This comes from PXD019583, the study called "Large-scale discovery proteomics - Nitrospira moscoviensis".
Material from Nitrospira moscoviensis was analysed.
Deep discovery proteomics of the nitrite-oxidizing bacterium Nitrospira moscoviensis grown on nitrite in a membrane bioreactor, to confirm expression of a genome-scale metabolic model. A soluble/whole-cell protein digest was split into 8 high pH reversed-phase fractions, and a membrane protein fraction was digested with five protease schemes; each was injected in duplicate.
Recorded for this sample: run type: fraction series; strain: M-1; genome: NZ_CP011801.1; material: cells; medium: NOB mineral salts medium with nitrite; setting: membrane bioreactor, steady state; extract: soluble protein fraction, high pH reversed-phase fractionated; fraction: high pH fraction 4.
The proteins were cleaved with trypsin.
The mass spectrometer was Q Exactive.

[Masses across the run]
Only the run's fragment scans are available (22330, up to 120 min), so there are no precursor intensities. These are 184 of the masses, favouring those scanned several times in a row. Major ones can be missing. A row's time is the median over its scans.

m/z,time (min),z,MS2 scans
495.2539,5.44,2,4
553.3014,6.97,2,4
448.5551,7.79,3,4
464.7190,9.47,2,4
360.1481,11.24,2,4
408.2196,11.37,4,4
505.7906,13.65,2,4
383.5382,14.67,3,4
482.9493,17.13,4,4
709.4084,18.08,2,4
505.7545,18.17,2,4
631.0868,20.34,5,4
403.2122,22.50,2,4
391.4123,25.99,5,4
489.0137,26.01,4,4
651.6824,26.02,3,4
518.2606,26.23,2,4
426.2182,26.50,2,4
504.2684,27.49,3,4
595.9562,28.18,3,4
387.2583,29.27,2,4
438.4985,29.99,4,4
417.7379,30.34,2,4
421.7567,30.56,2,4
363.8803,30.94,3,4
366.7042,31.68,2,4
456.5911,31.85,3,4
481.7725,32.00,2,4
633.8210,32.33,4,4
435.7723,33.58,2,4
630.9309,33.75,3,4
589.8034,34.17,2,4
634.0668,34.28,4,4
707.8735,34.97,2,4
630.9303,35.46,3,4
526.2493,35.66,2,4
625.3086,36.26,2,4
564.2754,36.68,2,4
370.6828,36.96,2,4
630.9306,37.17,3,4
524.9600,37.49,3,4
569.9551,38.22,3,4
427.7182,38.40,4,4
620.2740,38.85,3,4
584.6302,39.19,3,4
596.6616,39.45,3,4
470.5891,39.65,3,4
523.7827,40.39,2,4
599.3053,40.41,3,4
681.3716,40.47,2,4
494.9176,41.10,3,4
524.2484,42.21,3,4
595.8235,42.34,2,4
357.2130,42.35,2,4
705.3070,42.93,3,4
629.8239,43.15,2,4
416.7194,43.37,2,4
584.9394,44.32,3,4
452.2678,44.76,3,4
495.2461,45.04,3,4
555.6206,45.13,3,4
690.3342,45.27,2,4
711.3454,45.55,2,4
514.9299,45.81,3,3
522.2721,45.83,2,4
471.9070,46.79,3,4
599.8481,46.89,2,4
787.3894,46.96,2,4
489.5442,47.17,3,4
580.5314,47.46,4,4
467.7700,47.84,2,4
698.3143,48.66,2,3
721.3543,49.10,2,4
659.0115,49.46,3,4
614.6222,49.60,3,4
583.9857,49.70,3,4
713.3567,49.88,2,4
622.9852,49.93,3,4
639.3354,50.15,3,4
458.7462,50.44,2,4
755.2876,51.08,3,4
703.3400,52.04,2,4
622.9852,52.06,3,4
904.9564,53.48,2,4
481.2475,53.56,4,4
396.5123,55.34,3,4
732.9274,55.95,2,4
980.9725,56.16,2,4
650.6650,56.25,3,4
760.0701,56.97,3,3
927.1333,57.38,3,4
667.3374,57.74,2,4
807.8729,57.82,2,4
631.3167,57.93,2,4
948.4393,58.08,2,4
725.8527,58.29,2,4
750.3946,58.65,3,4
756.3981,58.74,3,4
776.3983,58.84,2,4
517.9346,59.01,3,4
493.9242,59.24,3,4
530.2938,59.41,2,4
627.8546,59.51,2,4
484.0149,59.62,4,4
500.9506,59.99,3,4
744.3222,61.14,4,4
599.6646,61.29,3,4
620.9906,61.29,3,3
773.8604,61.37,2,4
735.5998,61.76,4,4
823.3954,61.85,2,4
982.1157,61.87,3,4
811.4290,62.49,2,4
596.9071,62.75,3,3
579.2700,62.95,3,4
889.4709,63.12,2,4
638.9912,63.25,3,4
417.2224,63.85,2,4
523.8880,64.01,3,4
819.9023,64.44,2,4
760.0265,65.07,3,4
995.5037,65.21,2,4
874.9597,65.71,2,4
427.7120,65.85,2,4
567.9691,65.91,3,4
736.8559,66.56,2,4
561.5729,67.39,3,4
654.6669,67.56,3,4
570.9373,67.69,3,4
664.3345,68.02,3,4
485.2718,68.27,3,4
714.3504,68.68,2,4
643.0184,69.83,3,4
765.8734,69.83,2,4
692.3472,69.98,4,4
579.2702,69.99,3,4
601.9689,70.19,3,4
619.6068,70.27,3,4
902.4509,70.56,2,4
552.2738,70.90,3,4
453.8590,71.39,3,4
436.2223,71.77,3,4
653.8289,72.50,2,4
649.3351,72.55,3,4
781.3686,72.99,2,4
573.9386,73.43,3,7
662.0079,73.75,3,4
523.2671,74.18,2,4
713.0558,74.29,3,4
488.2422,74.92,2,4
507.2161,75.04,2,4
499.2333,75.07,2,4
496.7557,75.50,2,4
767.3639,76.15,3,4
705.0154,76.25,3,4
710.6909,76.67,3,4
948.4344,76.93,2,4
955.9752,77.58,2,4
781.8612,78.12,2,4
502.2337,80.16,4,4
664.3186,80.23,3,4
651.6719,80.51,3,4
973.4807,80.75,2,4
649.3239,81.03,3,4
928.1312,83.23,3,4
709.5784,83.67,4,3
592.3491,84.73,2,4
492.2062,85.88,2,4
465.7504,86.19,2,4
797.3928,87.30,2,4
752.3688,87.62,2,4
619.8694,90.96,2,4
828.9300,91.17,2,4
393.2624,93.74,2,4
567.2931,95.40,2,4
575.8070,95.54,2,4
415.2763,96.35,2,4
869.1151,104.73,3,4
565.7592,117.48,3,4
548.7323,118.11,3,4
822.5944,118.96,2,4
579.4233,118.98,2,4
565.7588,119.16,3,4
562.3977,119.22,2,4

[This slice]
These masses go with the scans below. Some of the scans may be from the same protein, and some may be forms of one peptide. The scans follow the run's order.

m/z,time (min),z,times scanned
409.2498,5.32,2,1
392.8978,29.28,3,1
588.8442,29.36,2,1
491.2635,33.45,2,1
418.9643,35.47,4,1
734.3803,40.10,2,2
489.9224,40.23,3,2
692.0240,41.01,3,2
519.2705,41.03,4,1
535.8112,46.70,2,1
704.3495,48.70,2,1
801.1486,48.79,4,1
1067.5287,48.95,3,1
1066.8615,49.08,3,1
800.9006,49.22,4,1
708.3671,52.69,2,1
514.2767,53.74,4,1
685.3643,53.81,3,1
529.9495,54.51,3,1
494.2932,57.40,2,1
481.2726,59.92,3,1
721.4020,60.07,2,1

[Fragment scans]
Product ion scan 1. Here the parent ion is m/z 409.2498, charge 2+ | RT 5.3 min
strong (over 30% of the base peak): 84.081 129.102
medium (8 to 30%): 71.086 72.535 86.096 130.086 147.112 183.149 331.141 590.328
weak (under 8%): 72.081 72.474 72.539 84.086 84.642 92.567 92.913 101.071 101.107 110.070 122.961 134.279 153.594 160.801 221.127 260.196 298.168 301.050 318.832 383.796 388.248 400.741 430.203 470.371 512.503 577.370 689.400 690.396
Interpreted peaks:
* 147.112 = y1
* 260.196 = y2
* 590.328 = y5
* 689.400 = y6
* 129.102 = y1-H2O
* 130.086 = y1-NH3
* 101.107 = a1
* 400.741 = parent-NH3++
* 331.141 = int. MAQ
* 72.081 = V immonium
* 84.081 = K-NH3 immonium
* 86.096 = L/I immonium
* 101.071 = Q immonium
Best match: KVMAQLK [99%]

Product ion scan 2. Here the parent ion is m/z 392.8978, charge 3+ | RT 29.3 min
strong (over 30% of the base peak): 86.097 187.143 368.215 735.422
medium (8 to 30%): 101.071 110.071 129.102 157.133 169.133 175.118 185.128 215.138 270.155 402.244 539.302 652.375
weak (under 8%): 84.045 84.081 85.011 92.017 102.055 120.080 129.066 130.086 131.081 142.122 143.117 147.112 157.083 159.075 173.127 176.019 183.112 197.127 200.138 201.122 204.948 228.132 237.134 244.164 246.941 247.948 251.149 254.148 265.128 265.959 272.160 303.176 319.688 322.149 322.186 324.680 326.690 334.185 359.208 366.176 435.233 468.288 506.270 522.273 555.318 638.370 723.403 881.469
Interpreted peaks:
* 175.118 = y1
* 303.176 = y2
* 402.244 = y3
* 539.302 = y4
* 270.155 = y4++
* 638.370 = y5
* 319.688 = y5++
* 735.422 = y6
* 368.215 = y6++
* 215.138 = b2
* 522.273 = y4-NH3
* 197.127 = b2-H2O
* 187.143 = a2
* 129.066 = int. AG
* 157.133 = int. IA-CO
* 185.128 = int. IA
* 200.138 = int. VQ-CO
* 228.132 = int. VQ
* 237.134 = int. VH
* 254.148 = int. GVP
* 334.185 = int. PVH
* 84.045 = Q-NH3 immonium
* 86.097 = L/I immonium
* 101.071 = Q immonium
* 110.071 = H immonium
Best match: TIAGVPVHVQR [99%]

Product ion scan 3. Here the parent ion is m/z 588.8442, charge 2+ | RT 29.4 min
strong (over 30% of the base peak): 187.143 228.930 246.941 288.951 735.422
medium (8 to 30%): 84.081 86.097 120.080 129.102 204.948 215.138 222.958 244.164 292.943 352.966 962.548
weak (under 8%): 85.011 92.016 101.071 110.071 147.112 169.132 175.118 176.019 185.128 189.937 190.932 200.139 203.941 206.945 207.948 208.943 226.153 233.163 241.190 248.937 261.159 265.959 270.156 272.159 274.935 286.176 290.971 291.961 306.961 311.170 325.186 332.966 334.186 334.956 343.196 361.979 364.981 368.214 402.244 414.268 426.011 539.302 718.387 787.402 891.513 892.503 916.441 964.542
The same neutral mass as scan 2, at another charge and at about the same time. The peaks in common include scan 2's b2, y1, y3, y4, y6 and y6++.
Interpreted peaks:
* 175.118 = y1
* 402.244 = y3
* 539.302 = y4
* 735.422 = y6
* 368.214 = y6++
* 891.513 = y8
* 962.548 = y9
* 215.138 = b2
* 286.176 = b3
* 343.196 = b4
* 325.186 = b4-H2O
* 187.143 = a2
* 334.186 = int. PVH
* 86.097 = L/I immonium
* 101.071 = Q immonium
* 110.071 = H immonium
Best match: TIAGVPVHVQR [99%]

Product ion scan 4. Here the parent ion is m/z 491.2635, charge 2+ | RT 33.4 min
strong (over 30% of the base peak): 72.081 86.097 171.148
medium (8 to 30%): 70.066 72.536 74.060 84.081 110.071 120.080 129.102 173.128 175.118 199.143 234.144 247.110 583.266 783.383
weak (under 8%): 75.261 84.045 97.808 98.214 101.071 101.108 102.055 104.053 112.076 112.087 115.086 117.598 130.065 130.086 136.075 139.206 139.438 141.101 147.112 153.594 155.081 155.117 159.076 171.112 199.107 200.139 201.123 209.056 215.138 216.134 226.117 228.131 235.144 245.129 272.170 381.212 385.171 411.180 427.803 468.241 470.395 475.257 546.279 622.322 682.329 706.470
Interpreted peaks:
* 147.112 = y1
* 234.144 = y2
* 381.212 = y3
* 468.241 = y4
* 583.266 = y5
* 682.329 = y6
* 783.383 = y7
* 199.143 = b2
* 129.102 = y1-H2O
* 130.086 = y1-NH3
* 216.134 = y2-H2O
* 171.148 = a2
* 173.128 = int. VT-CO
* 201.123 = int. VT
* 72.081 = V immonium
* 74.060 = T immonium
* 84.081 = K-NH3 immonium
* 101.108 = K immonium
* 120.080 = F immonium
Best match: VVTVDSFSK [99%]

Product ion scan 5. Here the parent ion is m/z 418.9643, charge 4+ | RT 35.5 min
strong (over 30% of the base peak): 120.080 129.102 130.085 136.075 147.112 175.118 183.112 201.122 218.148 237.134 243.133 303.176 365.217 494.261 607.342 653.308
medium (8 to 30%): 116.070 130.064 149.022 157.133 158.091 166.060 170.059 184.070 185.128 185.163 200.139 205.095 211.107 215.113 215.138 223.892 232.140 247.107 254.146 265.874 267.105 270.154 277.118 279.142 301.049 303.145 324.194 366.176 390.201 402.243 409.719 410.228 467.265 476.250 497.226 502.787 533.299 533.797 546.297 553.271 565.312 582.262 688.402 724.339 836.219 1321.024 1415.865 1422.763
Interpreted peaks:
* 175.118 = y1
* 232.140 = y2
* 303.176 = y3
* 402.243 = y4
* 467.265 = y8++
* 502.787 = y9++
* 546.297 = y10++
* 237.134 = b2
* 366.176 = b3
* 158.091 = y1-NH3
* 215.113 = y2-NH3
* 497.226 = b9-H2O++
* 120.080 = F immonium
Best match: VHETDSADRFLVAGR [99%]

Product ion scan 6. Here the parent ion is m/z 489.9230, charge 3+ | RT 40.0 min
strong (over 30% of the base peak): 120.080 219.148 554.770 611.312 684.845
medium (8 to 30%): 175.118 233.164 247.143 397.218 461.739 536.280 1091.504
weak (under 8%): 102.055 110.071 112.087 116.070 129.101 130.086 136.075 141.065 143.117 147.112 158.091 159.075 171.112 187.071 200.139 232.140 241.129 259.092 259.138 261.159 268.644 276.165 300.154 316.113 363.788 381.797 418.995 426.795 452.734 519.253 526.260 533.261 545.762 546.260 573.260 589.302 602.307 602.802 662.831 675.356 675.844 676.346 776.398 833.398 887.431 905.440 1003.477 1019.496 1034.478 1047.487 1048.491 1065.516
Interpreted peaks:
* 175.118 = y1
* 276.165 = y2
* 536.280 = y4
* 268.644 = y4++
* 397.218 = y6++
* 461.739 = y7++
* 526.260 = y8++
* 554.770 = y9++
* 611.312 = y10++
* 684.845 = y11++
* 247.143 = b2
* 158.091 = y1-NH3
* 259.138 = y2-NH3
* 519.253 = y4-NH3
* 675.356 = y5-NH3
* 776.398 = y6-NH3
* 905.440 = y7-NH3
* 452.734 = y7-H2O++
* 1034.478 = y8-NH3
* 1091.504 = y9-NH3
* 545.762 = y9-H2O++
* 546.260 = y9-NH3++
* 602.307 = y10-H2O++
* 602.802 = y10-NH3++
* 675.844 = y11-H2O++
* 219.148 = a2
* 143.117 = int. LG-CO
* 159.075 = int. GE-CO
* 171.112 = int. LG
* 187.071 = int. GE
* 233.164 = int. FL-CO
* 259.092 = int. EE
* 261.159 = int. FL
* 300.154 = int. LGE
* 316.113 = int. GEE
* 102.055 = E immonium
* 112.087 = R-NH3 immonium
* 120.080 = F immonium
* 136.075 = Y immonium
Best match: VFLGEETRPYTR [99%]

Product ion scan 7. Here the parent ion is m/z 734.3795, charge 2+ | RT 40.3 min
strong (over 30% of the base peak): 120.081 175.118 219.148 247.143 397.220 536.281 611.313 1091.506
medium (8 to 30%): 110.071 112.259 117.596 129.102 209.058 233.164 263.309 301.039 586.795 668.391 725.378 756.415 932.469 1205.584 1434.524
Same neutral mass as scan 6, in a different charge state and at about the same time. The peaks in common include scan 6's b2, y1, y4, y6++ and y10++.
Interpreted peaks:
* 175.118 = y1
* 536.281 = y4
* 397.220 = y6++
* 611.313 = y10++
* 247.143 = b2
* 1091.506 = y9-NH3
* 219.148 = a2
* 725.378 = parent-H2O++
* 120.081 = F immonium
Best match: VFLGEETRPYTR [90%]

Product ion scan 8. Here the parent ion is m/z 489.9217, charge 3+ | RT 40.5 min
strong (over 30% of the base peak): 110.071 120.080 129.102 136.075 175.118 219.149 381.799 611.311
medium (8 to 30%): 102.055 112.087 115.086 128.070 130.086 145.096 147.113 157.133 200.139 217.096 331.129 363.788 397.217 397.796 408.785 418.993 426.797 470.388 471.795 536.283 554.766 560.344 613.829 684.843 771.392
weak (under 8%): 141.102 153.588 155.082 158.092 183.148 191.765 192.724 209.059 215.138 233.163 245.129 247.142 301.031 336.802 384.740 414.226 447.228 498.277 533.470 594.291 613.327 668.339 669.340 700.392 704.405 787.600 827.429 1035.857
Same neutral mass as scan 7, in a different charge state and at about the same time. The peaks in common include that scan's b2, y1, y4, y6++ and y10++.
Interpreted peaks:
* 175.118 = y1
* 536.283 = y4
* 397.217 = y6++
* 554.766 = y9++
* 611.311 = y10++
* 684.843 = y11++
* 247.142 = b2
* 158.092 = y1-NH3
* 219.149 = a2
* 102.055 = E immonium
* 112.087 = R-NH3 immonium
* 120.080 = F immonium
* 136.075 = Y immonium
Best match: VFLGEETRPYTR [99%]

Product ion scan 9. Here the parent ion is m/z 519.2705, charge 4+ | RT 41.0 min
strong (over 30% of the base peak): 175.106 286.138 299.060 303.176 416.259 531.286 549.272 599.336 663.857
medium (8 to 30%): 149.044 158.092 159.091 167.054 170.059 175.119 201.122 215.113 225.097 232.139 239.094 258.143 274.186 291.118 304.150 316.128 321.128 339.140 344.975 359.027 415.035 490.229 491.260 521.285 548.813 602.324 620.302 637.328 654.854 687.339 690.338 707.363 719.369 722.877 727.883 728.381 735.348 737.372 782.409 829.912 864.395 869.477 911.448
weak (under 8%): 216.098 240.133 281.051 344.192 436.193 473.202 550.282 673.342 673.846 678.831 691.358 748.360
Interpreted peaks:
* 175.119 = y1
* 232.139 = y2
* 303.176 = y3
* 416.259 = y4
* 531.286 = y5
* 602.324 = y6
* 869.477 = y9
* 548.813 = y11++
* 599.336 = y12++
* 663.857 = y13++
* 727.883 = y14++
* 344.192 = b4
* 491.260 = b5
* 620.302 = b6
* 748.360 = b7
* 687.339 = b13++
* 829.912 = b16++
* 158.092 = y1-NH3
* 215.113 = y2-NH3
* 654.854 = y13-H2O++
* 719.369 = y14-NH3++
* 678.831 = b13-NH3++
* 216.098 = int. TGG
* 286.138 = int. VAD
* 728.381 = y14++ 13C
Best match: KTGGFEQETARPAVADLAGR [99%]

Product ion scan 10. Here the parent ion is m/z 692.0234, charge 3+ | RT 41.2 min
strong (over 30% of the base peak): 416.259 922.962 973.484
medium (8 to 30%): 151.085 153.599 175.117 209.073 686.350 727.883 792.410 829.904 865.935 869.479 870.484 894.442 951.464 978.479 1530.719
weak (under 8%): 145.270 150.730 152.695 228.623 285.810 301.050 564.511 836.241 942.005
Same neutral mass as scan 9, in a different charge state and at about the same time. Shared peaks include scan 9's b16++, y1, y4, y9 and y14++.
Interpreted peaks:
* 175.117 = y1
* 416.259 = y4
* 869.479 = y9
* 727.883 = y14++
* 792.410 = y15++
* 865.935 = y16++
* 894.442 = y17++
* 922.962 = y18++
* 973.484 = y19++
* 829.904 = b16++
* 686.350 = parent-NH3+++
* 870.484 = y9 13C
Best match: KTGGFEQETARPAVADLAGR [90%]

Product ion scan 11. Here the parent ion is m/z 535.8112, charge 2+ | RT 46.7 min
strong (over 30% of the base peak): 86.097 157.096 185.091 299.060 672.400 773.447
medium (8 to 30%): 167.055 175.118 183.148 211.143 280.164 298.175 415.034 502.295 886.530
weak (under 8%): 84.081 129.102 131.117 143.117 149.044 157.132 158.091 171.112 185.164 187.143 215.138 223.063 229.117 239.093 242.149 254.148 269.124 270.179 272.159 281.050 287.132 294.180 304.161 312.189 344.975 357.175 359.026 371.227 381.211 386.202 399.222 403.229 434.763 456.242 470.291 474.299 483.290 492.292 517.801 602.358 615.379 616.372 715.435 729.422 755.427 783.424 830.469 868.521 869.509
Interpreted peaks:
* 175.118 = y1
* 304.161 = y2
* 403.229 = y3
* 502.295 = y4
* 615.379 = y5
* 672.400 = y6
* 773.447 = y7
* 886.530 = y8
* 492.292 = y9++
* 185.091 = b2
* 298.175 = b3
* 399.222 = b4
* 456.242 = b5
* 158.091 = y1-NH3
* 287.132 = y2-NH3
* 386.202 = y3-NH3
* 868.521 = y8-H2O
* 869.509 = y8-NH3
* 434.763 = y8-H2O++
* 483.290 = y9-H2O++
* 280.164 = b3-H2O
* 381.211 = b4-H2O
* 157.096 = a2
* 270.179 = a3
* 371.227 = a4
* 143.117 = int. GI-CO
* 171.112 = int. GI
* 183.148 = int. PL-CO
* 187.143 = int. LT-CO
* 211.143 = int. PL
* 215.138 = int. LT
* 229.117 = int. VE
* 254.148 = int. LTG-H2O
* 272.159 = int. LTG
* 294.180 = int. PLT-H2O
* 312.189 = int. PLT
* 86.097 = L/I immonium
Best match: SPLTGIVVER [99%]

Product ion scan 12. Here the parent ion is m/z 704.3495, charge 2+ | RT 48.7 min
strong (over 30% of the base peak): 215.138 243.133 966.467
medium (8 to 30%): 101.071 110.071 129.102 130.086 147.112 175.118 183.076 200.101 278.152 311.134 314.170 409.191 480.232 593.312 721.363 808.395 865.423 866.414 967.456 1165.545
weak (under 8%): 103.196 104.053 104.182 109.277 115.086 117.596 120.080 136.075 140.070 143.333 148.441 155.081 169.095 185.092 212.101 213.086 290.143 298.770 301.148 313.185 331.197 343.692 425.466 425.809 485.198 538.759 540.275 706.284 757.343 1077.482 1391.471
Interpreted peaks:
* 147.112 = y1
* 278.152 = y2
* 409.191 = y3
* 480.232 = y4
* 593.312 = y5
* 721.363 = y7
* 808.395 = y8
* 865.423 = y9
* 966.467 = y10
* 243.133 = b2
* 314.170 = b3
* 129.102 = y1-H2O
* 130.086 = y1-NH3
* 538.759 = y11-H2O++
* 215.138 = a2
* 200.101 = int. AQ
* 301.148 = int. AQT
* 313.185 = int. GALA
* 101.071 = Q immonium
* 104.053 = M immonium
Best match: IEAQTGSGALAMMK [99%]

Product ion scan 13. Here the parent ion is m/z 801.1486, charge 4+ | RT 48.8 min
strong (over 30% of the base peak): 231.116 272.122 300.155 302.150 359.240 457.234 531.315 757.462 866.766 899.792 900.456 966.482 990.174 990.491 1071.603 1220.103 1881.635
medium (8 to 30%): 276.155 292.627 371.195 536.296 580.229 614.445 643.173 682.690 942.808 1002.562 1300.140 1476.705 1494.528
Interpreted peaks:
* 276.155 = y2
* 531.315 = y5
* 1071.603 = y10
* 866.766 = y27+++
* 899.792 = y28+++
* 942.808 = y29+++
* 966.482 = y30+++
* 990.174 = y31+++
* 231.116 = b2
* 302.150 = b3
* 272.122 = int. AAE
* 300.155 = int. AEV
* 371.195 = int. AAEV
Best match: VMAAEVGGTGGGRPEMAQAGGKDPSKLDAALEK at M+3 [45%] or VMAAEVGGTGGGRPEMAQ[+0.9840]AGGKDPSKLDAALEK at M+2 [40%]
The extra dalton could be deamidation or an isotope peak.

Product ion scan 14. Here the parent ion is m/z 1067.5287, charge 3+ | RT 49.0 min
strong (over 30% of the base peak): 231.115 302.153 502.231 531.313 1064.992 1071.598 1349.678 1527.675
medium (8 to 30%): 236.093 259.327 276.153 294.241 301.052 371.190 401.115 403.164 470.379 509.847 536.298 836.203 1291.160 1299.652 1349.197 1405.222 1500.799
Interpreted peaks:
* 276.153 = y2
* 531.313 = y5
* 1071.598 = y10
* 536.298 = y10++
* 1299.652 = y27++
* 1349.197 = y28++
* 231.115 = b2
* 302.153 = b3
* 502.231 = b5
* 371.190 = int. AAEV
* 403.164 = int. MAAE
Best match: VMAAEVGGTGGGRPEMAQAGGKDPSKLDAALEK at M+2 [55%] or VMAAEVGGTGGGRPEMAQ[+0.9840]AGGKDPSKLDAALEK at M+1 [5%] or something else [40%]
The extra dalton could be deamidation or an isotope peak.

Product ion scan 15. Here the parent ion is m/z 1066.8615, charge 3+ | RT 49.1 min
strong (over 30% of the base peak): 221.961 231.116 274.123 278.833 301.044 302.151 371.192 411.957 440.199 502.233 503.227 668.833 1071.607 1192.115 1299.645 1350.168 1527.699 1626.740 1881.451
Interpreted peaks:
* 1071.607 = y10
* 1192.115 = y24++
* 1299.645 = y27++
* 231.116 = b2
* 302.151 = b3
* 502.233 = b5
* 274.123 = int. MAA
* 371.192 = int. AAEV
Best match: VMAAEVGGTGGGRPEMAQAGGKDPSKLDAALEK [60%] or something else [40%]

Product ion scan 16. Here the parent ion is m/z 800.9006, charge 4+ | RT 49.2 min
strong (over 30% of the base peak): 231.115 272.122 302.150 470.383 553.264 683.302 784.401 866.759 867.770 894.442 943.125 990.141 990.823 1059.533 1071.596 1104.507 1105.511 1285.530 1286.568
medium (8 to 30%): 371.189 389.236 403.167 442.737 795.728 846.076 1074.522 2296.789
Interpreted peaks:
* 389.236 = y3
* 1071.596 = y10
* 866.759 = y27+++
* 990.141 = y31+++
* 231.115 = b2
* 302.150 = b3
* 1104.507 = b24-NH3++
* 272.122 = int. AAE
* 371.189 = int. AAEV
Best match: VMAAEVGGTGGGRPEMAQAGGKDPSKLDAALEK at M+2 [60%] or something else [40%]

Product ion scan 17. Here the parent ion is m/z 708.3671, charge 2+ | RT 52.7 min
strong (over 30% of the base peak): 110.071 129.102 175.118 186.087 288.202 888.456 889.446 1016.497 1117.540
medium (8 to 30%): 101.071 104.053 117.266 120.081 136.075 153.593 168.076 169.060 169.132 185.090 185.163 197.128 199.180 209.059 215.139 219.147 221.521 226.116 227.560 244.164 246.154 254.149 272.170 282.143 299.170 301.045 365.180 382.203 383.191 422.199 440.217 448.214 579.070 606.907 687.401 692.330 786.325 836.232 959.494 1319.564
Interpreted peaks:
* 175.118 = y1
* 288.202 = y2
* 692.330 = y6
* 888.456 = y8
* 959.494 = y9
* 186.087 = b2
* 299.170 = b3
* 168.076 = b2-H2O
* 169.060 = b2-NH3
* 282.143 = b3-NH3
* 382.203 = b4-H2O
* 383.191 = b4-NH3
* 440.217 = b5-NH3
* 101.071 = a1
* 169.132 = int. PV-CO
* 197.128 = int. PV
* 215.139 = int. LT
* 226.116 = int. GAP
* 104.053 = M immonium
Best match: QGLTGAPVMASDLR [99%]

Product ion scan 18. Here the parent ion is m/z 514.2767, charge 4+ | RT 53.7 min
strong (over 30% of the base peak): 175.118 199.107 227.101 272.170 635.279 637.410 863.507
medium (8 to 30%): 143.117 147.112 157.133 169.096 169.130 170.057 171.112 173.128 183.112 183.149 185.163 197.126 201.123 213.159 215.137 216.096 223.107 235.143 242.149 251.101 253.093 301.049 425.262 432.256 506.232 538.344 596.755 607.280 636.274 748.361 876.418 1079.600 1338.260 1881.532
Interpreted peaks:
* 175.118 = y1
* 425.262 = y3
* 538.344 = y4
* 637.410 = y5
* 863.507 = y7
* 432.256 = y7++
* 506.232 = b4
* 635.279 = b5
* 748.361 = b6
* 876.418 = b7
* 607.280 = a5
Best match: REGYELQVSQPEVILHR at M+1 [99%]

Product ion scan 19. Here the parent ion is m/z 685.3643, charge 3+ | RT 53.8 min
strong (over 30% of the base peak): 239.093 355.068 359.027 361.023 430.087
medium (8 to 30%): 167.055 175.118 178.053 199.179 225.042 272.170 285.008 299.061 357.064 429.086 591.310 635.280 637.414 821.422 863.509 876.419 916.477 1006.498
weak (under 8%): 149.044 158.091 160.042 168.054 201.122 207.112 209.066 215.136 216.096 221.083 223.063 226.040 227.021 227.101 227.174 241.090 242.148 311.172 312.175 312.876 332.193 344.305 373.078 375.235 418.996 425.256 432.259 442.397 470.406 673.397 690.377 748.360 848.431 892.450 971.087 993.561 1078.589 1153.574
Interpreted peaks:
* 175.118 = y1
* 312.175 = y2
* 425.256 = y3
* 637.414 = y5
* 863.509 = y7
* 432.259 = y7++
* 1078.589 = y9
* 635.280 = b5
* 748.360 = b6
* 876.419 = b7
* 158.091 = y1-NH3
Best match: REGYELQVSQPEVILHR at M+1 [90%]

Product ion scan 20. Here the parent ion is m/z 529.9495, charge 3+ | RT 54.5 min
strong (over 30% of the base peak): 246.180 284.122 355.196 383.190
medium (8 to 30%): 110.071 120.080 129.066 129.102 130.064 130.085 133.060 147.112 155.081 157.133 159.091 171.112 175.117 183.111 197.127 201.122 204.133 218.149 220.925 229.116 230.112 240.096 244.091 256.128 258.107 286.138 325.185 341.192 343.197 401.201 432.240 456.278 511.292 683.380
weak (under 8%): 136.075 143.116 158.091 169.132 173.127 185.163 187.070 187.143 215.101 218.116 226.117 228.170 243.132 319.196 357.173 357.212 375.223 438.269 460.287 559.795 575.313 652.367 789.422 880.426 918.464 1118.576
Interpreted peaks:
* 147.112 = y1
* 218.149 = y2
* 319.196 = y3
* 652.367 = y6
* 789.422 = y7
* 918.464 = y8
* 1118.576 = y10
* 559.795 = y10++
* 171.112 = b2
* 357.173 = b4
* 129.102 = y1-H2O
* 130.085 = y1-NH3
* 201.122 = y2-NH3
* 143.116 = a2
* 110.071 = H immonium
* 136.075 = Y immonium
Best match: LGADISIEHGYITAK [99%]

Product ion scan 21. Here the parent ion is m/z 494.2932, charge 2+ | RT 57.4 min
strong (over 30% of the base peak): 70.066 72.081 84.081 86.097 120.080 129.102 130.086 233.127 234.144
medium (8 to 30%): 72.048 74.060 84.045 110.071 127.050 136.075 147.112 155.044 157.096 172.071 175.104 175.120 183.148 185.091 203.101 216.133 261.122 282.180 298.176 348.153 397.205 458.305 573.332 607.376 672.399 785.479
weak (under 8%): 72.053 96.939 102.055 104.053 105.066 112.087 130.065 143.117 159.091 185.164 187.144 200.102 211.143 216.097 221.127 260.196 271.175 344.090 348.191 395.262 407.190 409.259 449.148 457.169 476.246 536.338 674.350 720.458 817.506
Interpreted peaks:
* 175.120 = y1
* 458.305 = y4
* 573.332 = y5
* 672.399 = y6
* 785.479 = y7
* 203.101 = b2
* 271.175 = y2-NH3
* 185.091 = b2-H2O
* 298.176 = b3-H2O
* 74.060 = a1
* 175.104 = a2
* 72.081 = V immonium
* 86.097 = L/I immonium
* 112.087 = R-NH3 immonium
Best match: TTLVDAVLR [99%]

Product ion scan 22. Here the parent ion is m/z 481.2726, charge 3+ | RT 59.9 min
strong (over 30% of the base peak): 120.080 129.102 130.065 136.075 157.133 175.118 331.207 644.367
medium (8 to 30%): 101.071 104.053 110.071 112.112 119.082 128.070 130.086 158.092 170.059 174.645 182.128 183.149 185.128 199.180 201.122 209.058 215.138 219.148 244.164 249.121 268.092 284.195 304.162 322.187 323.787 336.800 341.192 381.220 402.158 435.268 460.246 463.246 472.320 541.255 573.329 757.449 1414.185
Interpreted peaks:
* 175.118 = y1
* 331.207 = y3
* 460.246 = y4
* 573.329 = y5
* 644.367 = y6
* 757.449 = y7
* 185.128 = b2
* 158.092 = y1-NH3
* 157.133 = a2
* 284.195 = int. VIA
Best match: IAGAGTDVIAIEGVR [90%]

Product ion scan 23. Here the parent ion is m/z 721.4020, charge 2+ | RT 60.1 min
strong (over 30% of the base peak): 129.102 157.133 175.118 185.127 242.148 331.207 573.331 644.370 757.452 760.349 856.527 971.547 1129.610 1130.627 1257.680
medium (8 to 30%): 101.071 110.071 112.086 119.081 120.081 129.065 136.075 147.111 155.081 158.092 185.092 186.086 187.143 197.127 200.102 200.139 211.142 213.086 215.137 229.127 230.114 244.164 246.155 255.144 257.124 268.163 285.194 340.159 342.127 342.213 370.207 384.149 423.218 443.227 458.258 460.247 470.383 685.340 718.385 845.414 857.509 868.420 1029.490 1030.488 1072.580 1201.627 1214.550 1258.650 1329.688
Same neutral mass as scan 22, at another charge and at about the same time. Shared peaks include scan 22's b2, y1, y3, y4, y5, y6 and y7.
Interpreted peaks:
* 175.118 = y1
* 331.207 = y3
* 460.247 = y4
* 573.331 = y5
* 644.370 = y6
* 757.452 = y7
* 856.527 = y8
* 971.547 = y9
* 1072.580 = y10
* 1129.610 = y11
* 1257.680 = y13
* 185.127 = b2
* 242.148 = b3
* 370.207 = b5
* 685.340 = b8
* 158.092 = y1-NH3
* 443.227 = y4-NH3
* 157.133 = a2
* 342.213 = a5
* 101.071 = int. AG-CO
* 129.065 = int. AG
* 186.086 = int. GAG
* 200.102 = int. AGA
* 230.114 = int. AGT
* 257.124 = int. AGAG
* 112.086 = R-NH3 immonium
Best match: IAGAGTDVIAIEGVR [99%]

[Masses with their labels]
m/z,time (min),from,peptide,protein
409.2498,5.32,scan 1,KVMAQLK,alaS
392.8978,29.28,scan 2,TIAGVPVHVQR,alaS
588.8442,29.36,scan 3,TIAGVPVHVQR,alaS
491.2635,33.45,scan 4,VVTVDSFSK,alaS
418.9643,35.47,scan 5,VHETDSADRFLVAGR,bipA
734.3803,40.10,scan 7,VFLGEETRPYTR,alaS
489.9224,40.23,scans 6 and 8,VFLGEETRPYTR,alaS
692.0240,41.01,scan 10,KTGGFEQETARPAVADLAGR,alaS
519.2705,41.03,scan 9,KTGGFEQETARPAVADLAGR,alaS
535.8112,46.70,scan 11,SPLTGIVVER,Putative Acriflavine resistance protein A (A0A0K2GCZ0)
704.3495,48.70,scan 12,IEAQTGSGALAMMK,alaS
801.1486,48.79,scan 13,VMAAEVGGTGGGRPEMAQAGGKDPSKLDAALEK at M+3 (uncertain),alaS
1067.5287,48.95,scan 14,VMAAEVGGTGGGRPEMAQAGGKDPSKLDAALEK at M+2 (uncertain),"alaS, if the peptide is right"
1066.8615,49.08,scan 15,VMAAEVGGTGGGRPEMAQAGGKDPSKLDAALEK (uncertain),"alaS, if the peptide is right"
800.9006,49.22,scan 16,VMAAEVGGTGGGRPEMAQAGGKDPSKLDAALEK at M+2 (uncertain),"alaS, if the peptide is right"
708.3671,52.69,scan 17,QGLTGAPVMASDLR,murA
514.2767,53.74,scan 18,REGYELQVSQPEVILHR at M+1,bipA
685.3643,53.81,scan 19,REGYELQVSQPEVILHR at M+1,bipA
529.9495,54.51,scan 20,LGADISIEHGYITAK,murA
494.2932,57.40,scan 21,TTLVDAVLR,bipA
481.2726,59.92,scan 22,IAGAGTDVIAIEGVR,murA
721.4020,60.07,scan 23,IAGAGTDVIAIEGVR,murA

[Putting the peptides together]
- Scans 1, 2, 3, 4, 6, 7, 8, 9, 10, 12 and 13: 7 peptides of Alanine--tRNA ligase (alaS, A0A0K2GD80). These scans cover residues 50-61, 433-452, 656-664, 696-709, 735-741, 766-776 and 834-866 of its 877 residues. Scans 14, 15 and 16 may belong here too.
- Scans 5, 18, 19 and 21: 3 peptides of Large ribosomal subunit assembly factor BipA (bipA, A0A0K2GJ89). These scans cover residues 28-36, 356-370 and 384-400 of its 618 residues.
- Scans 17, 20, 22 and 23: 3 peptides of UDP-N-acetylglucosamine 1-carboxyvinyltransferase (murA, A0A0K2G8H1). These scans cover residues 133-147, 205-219 and 357-370 of its 427 residues.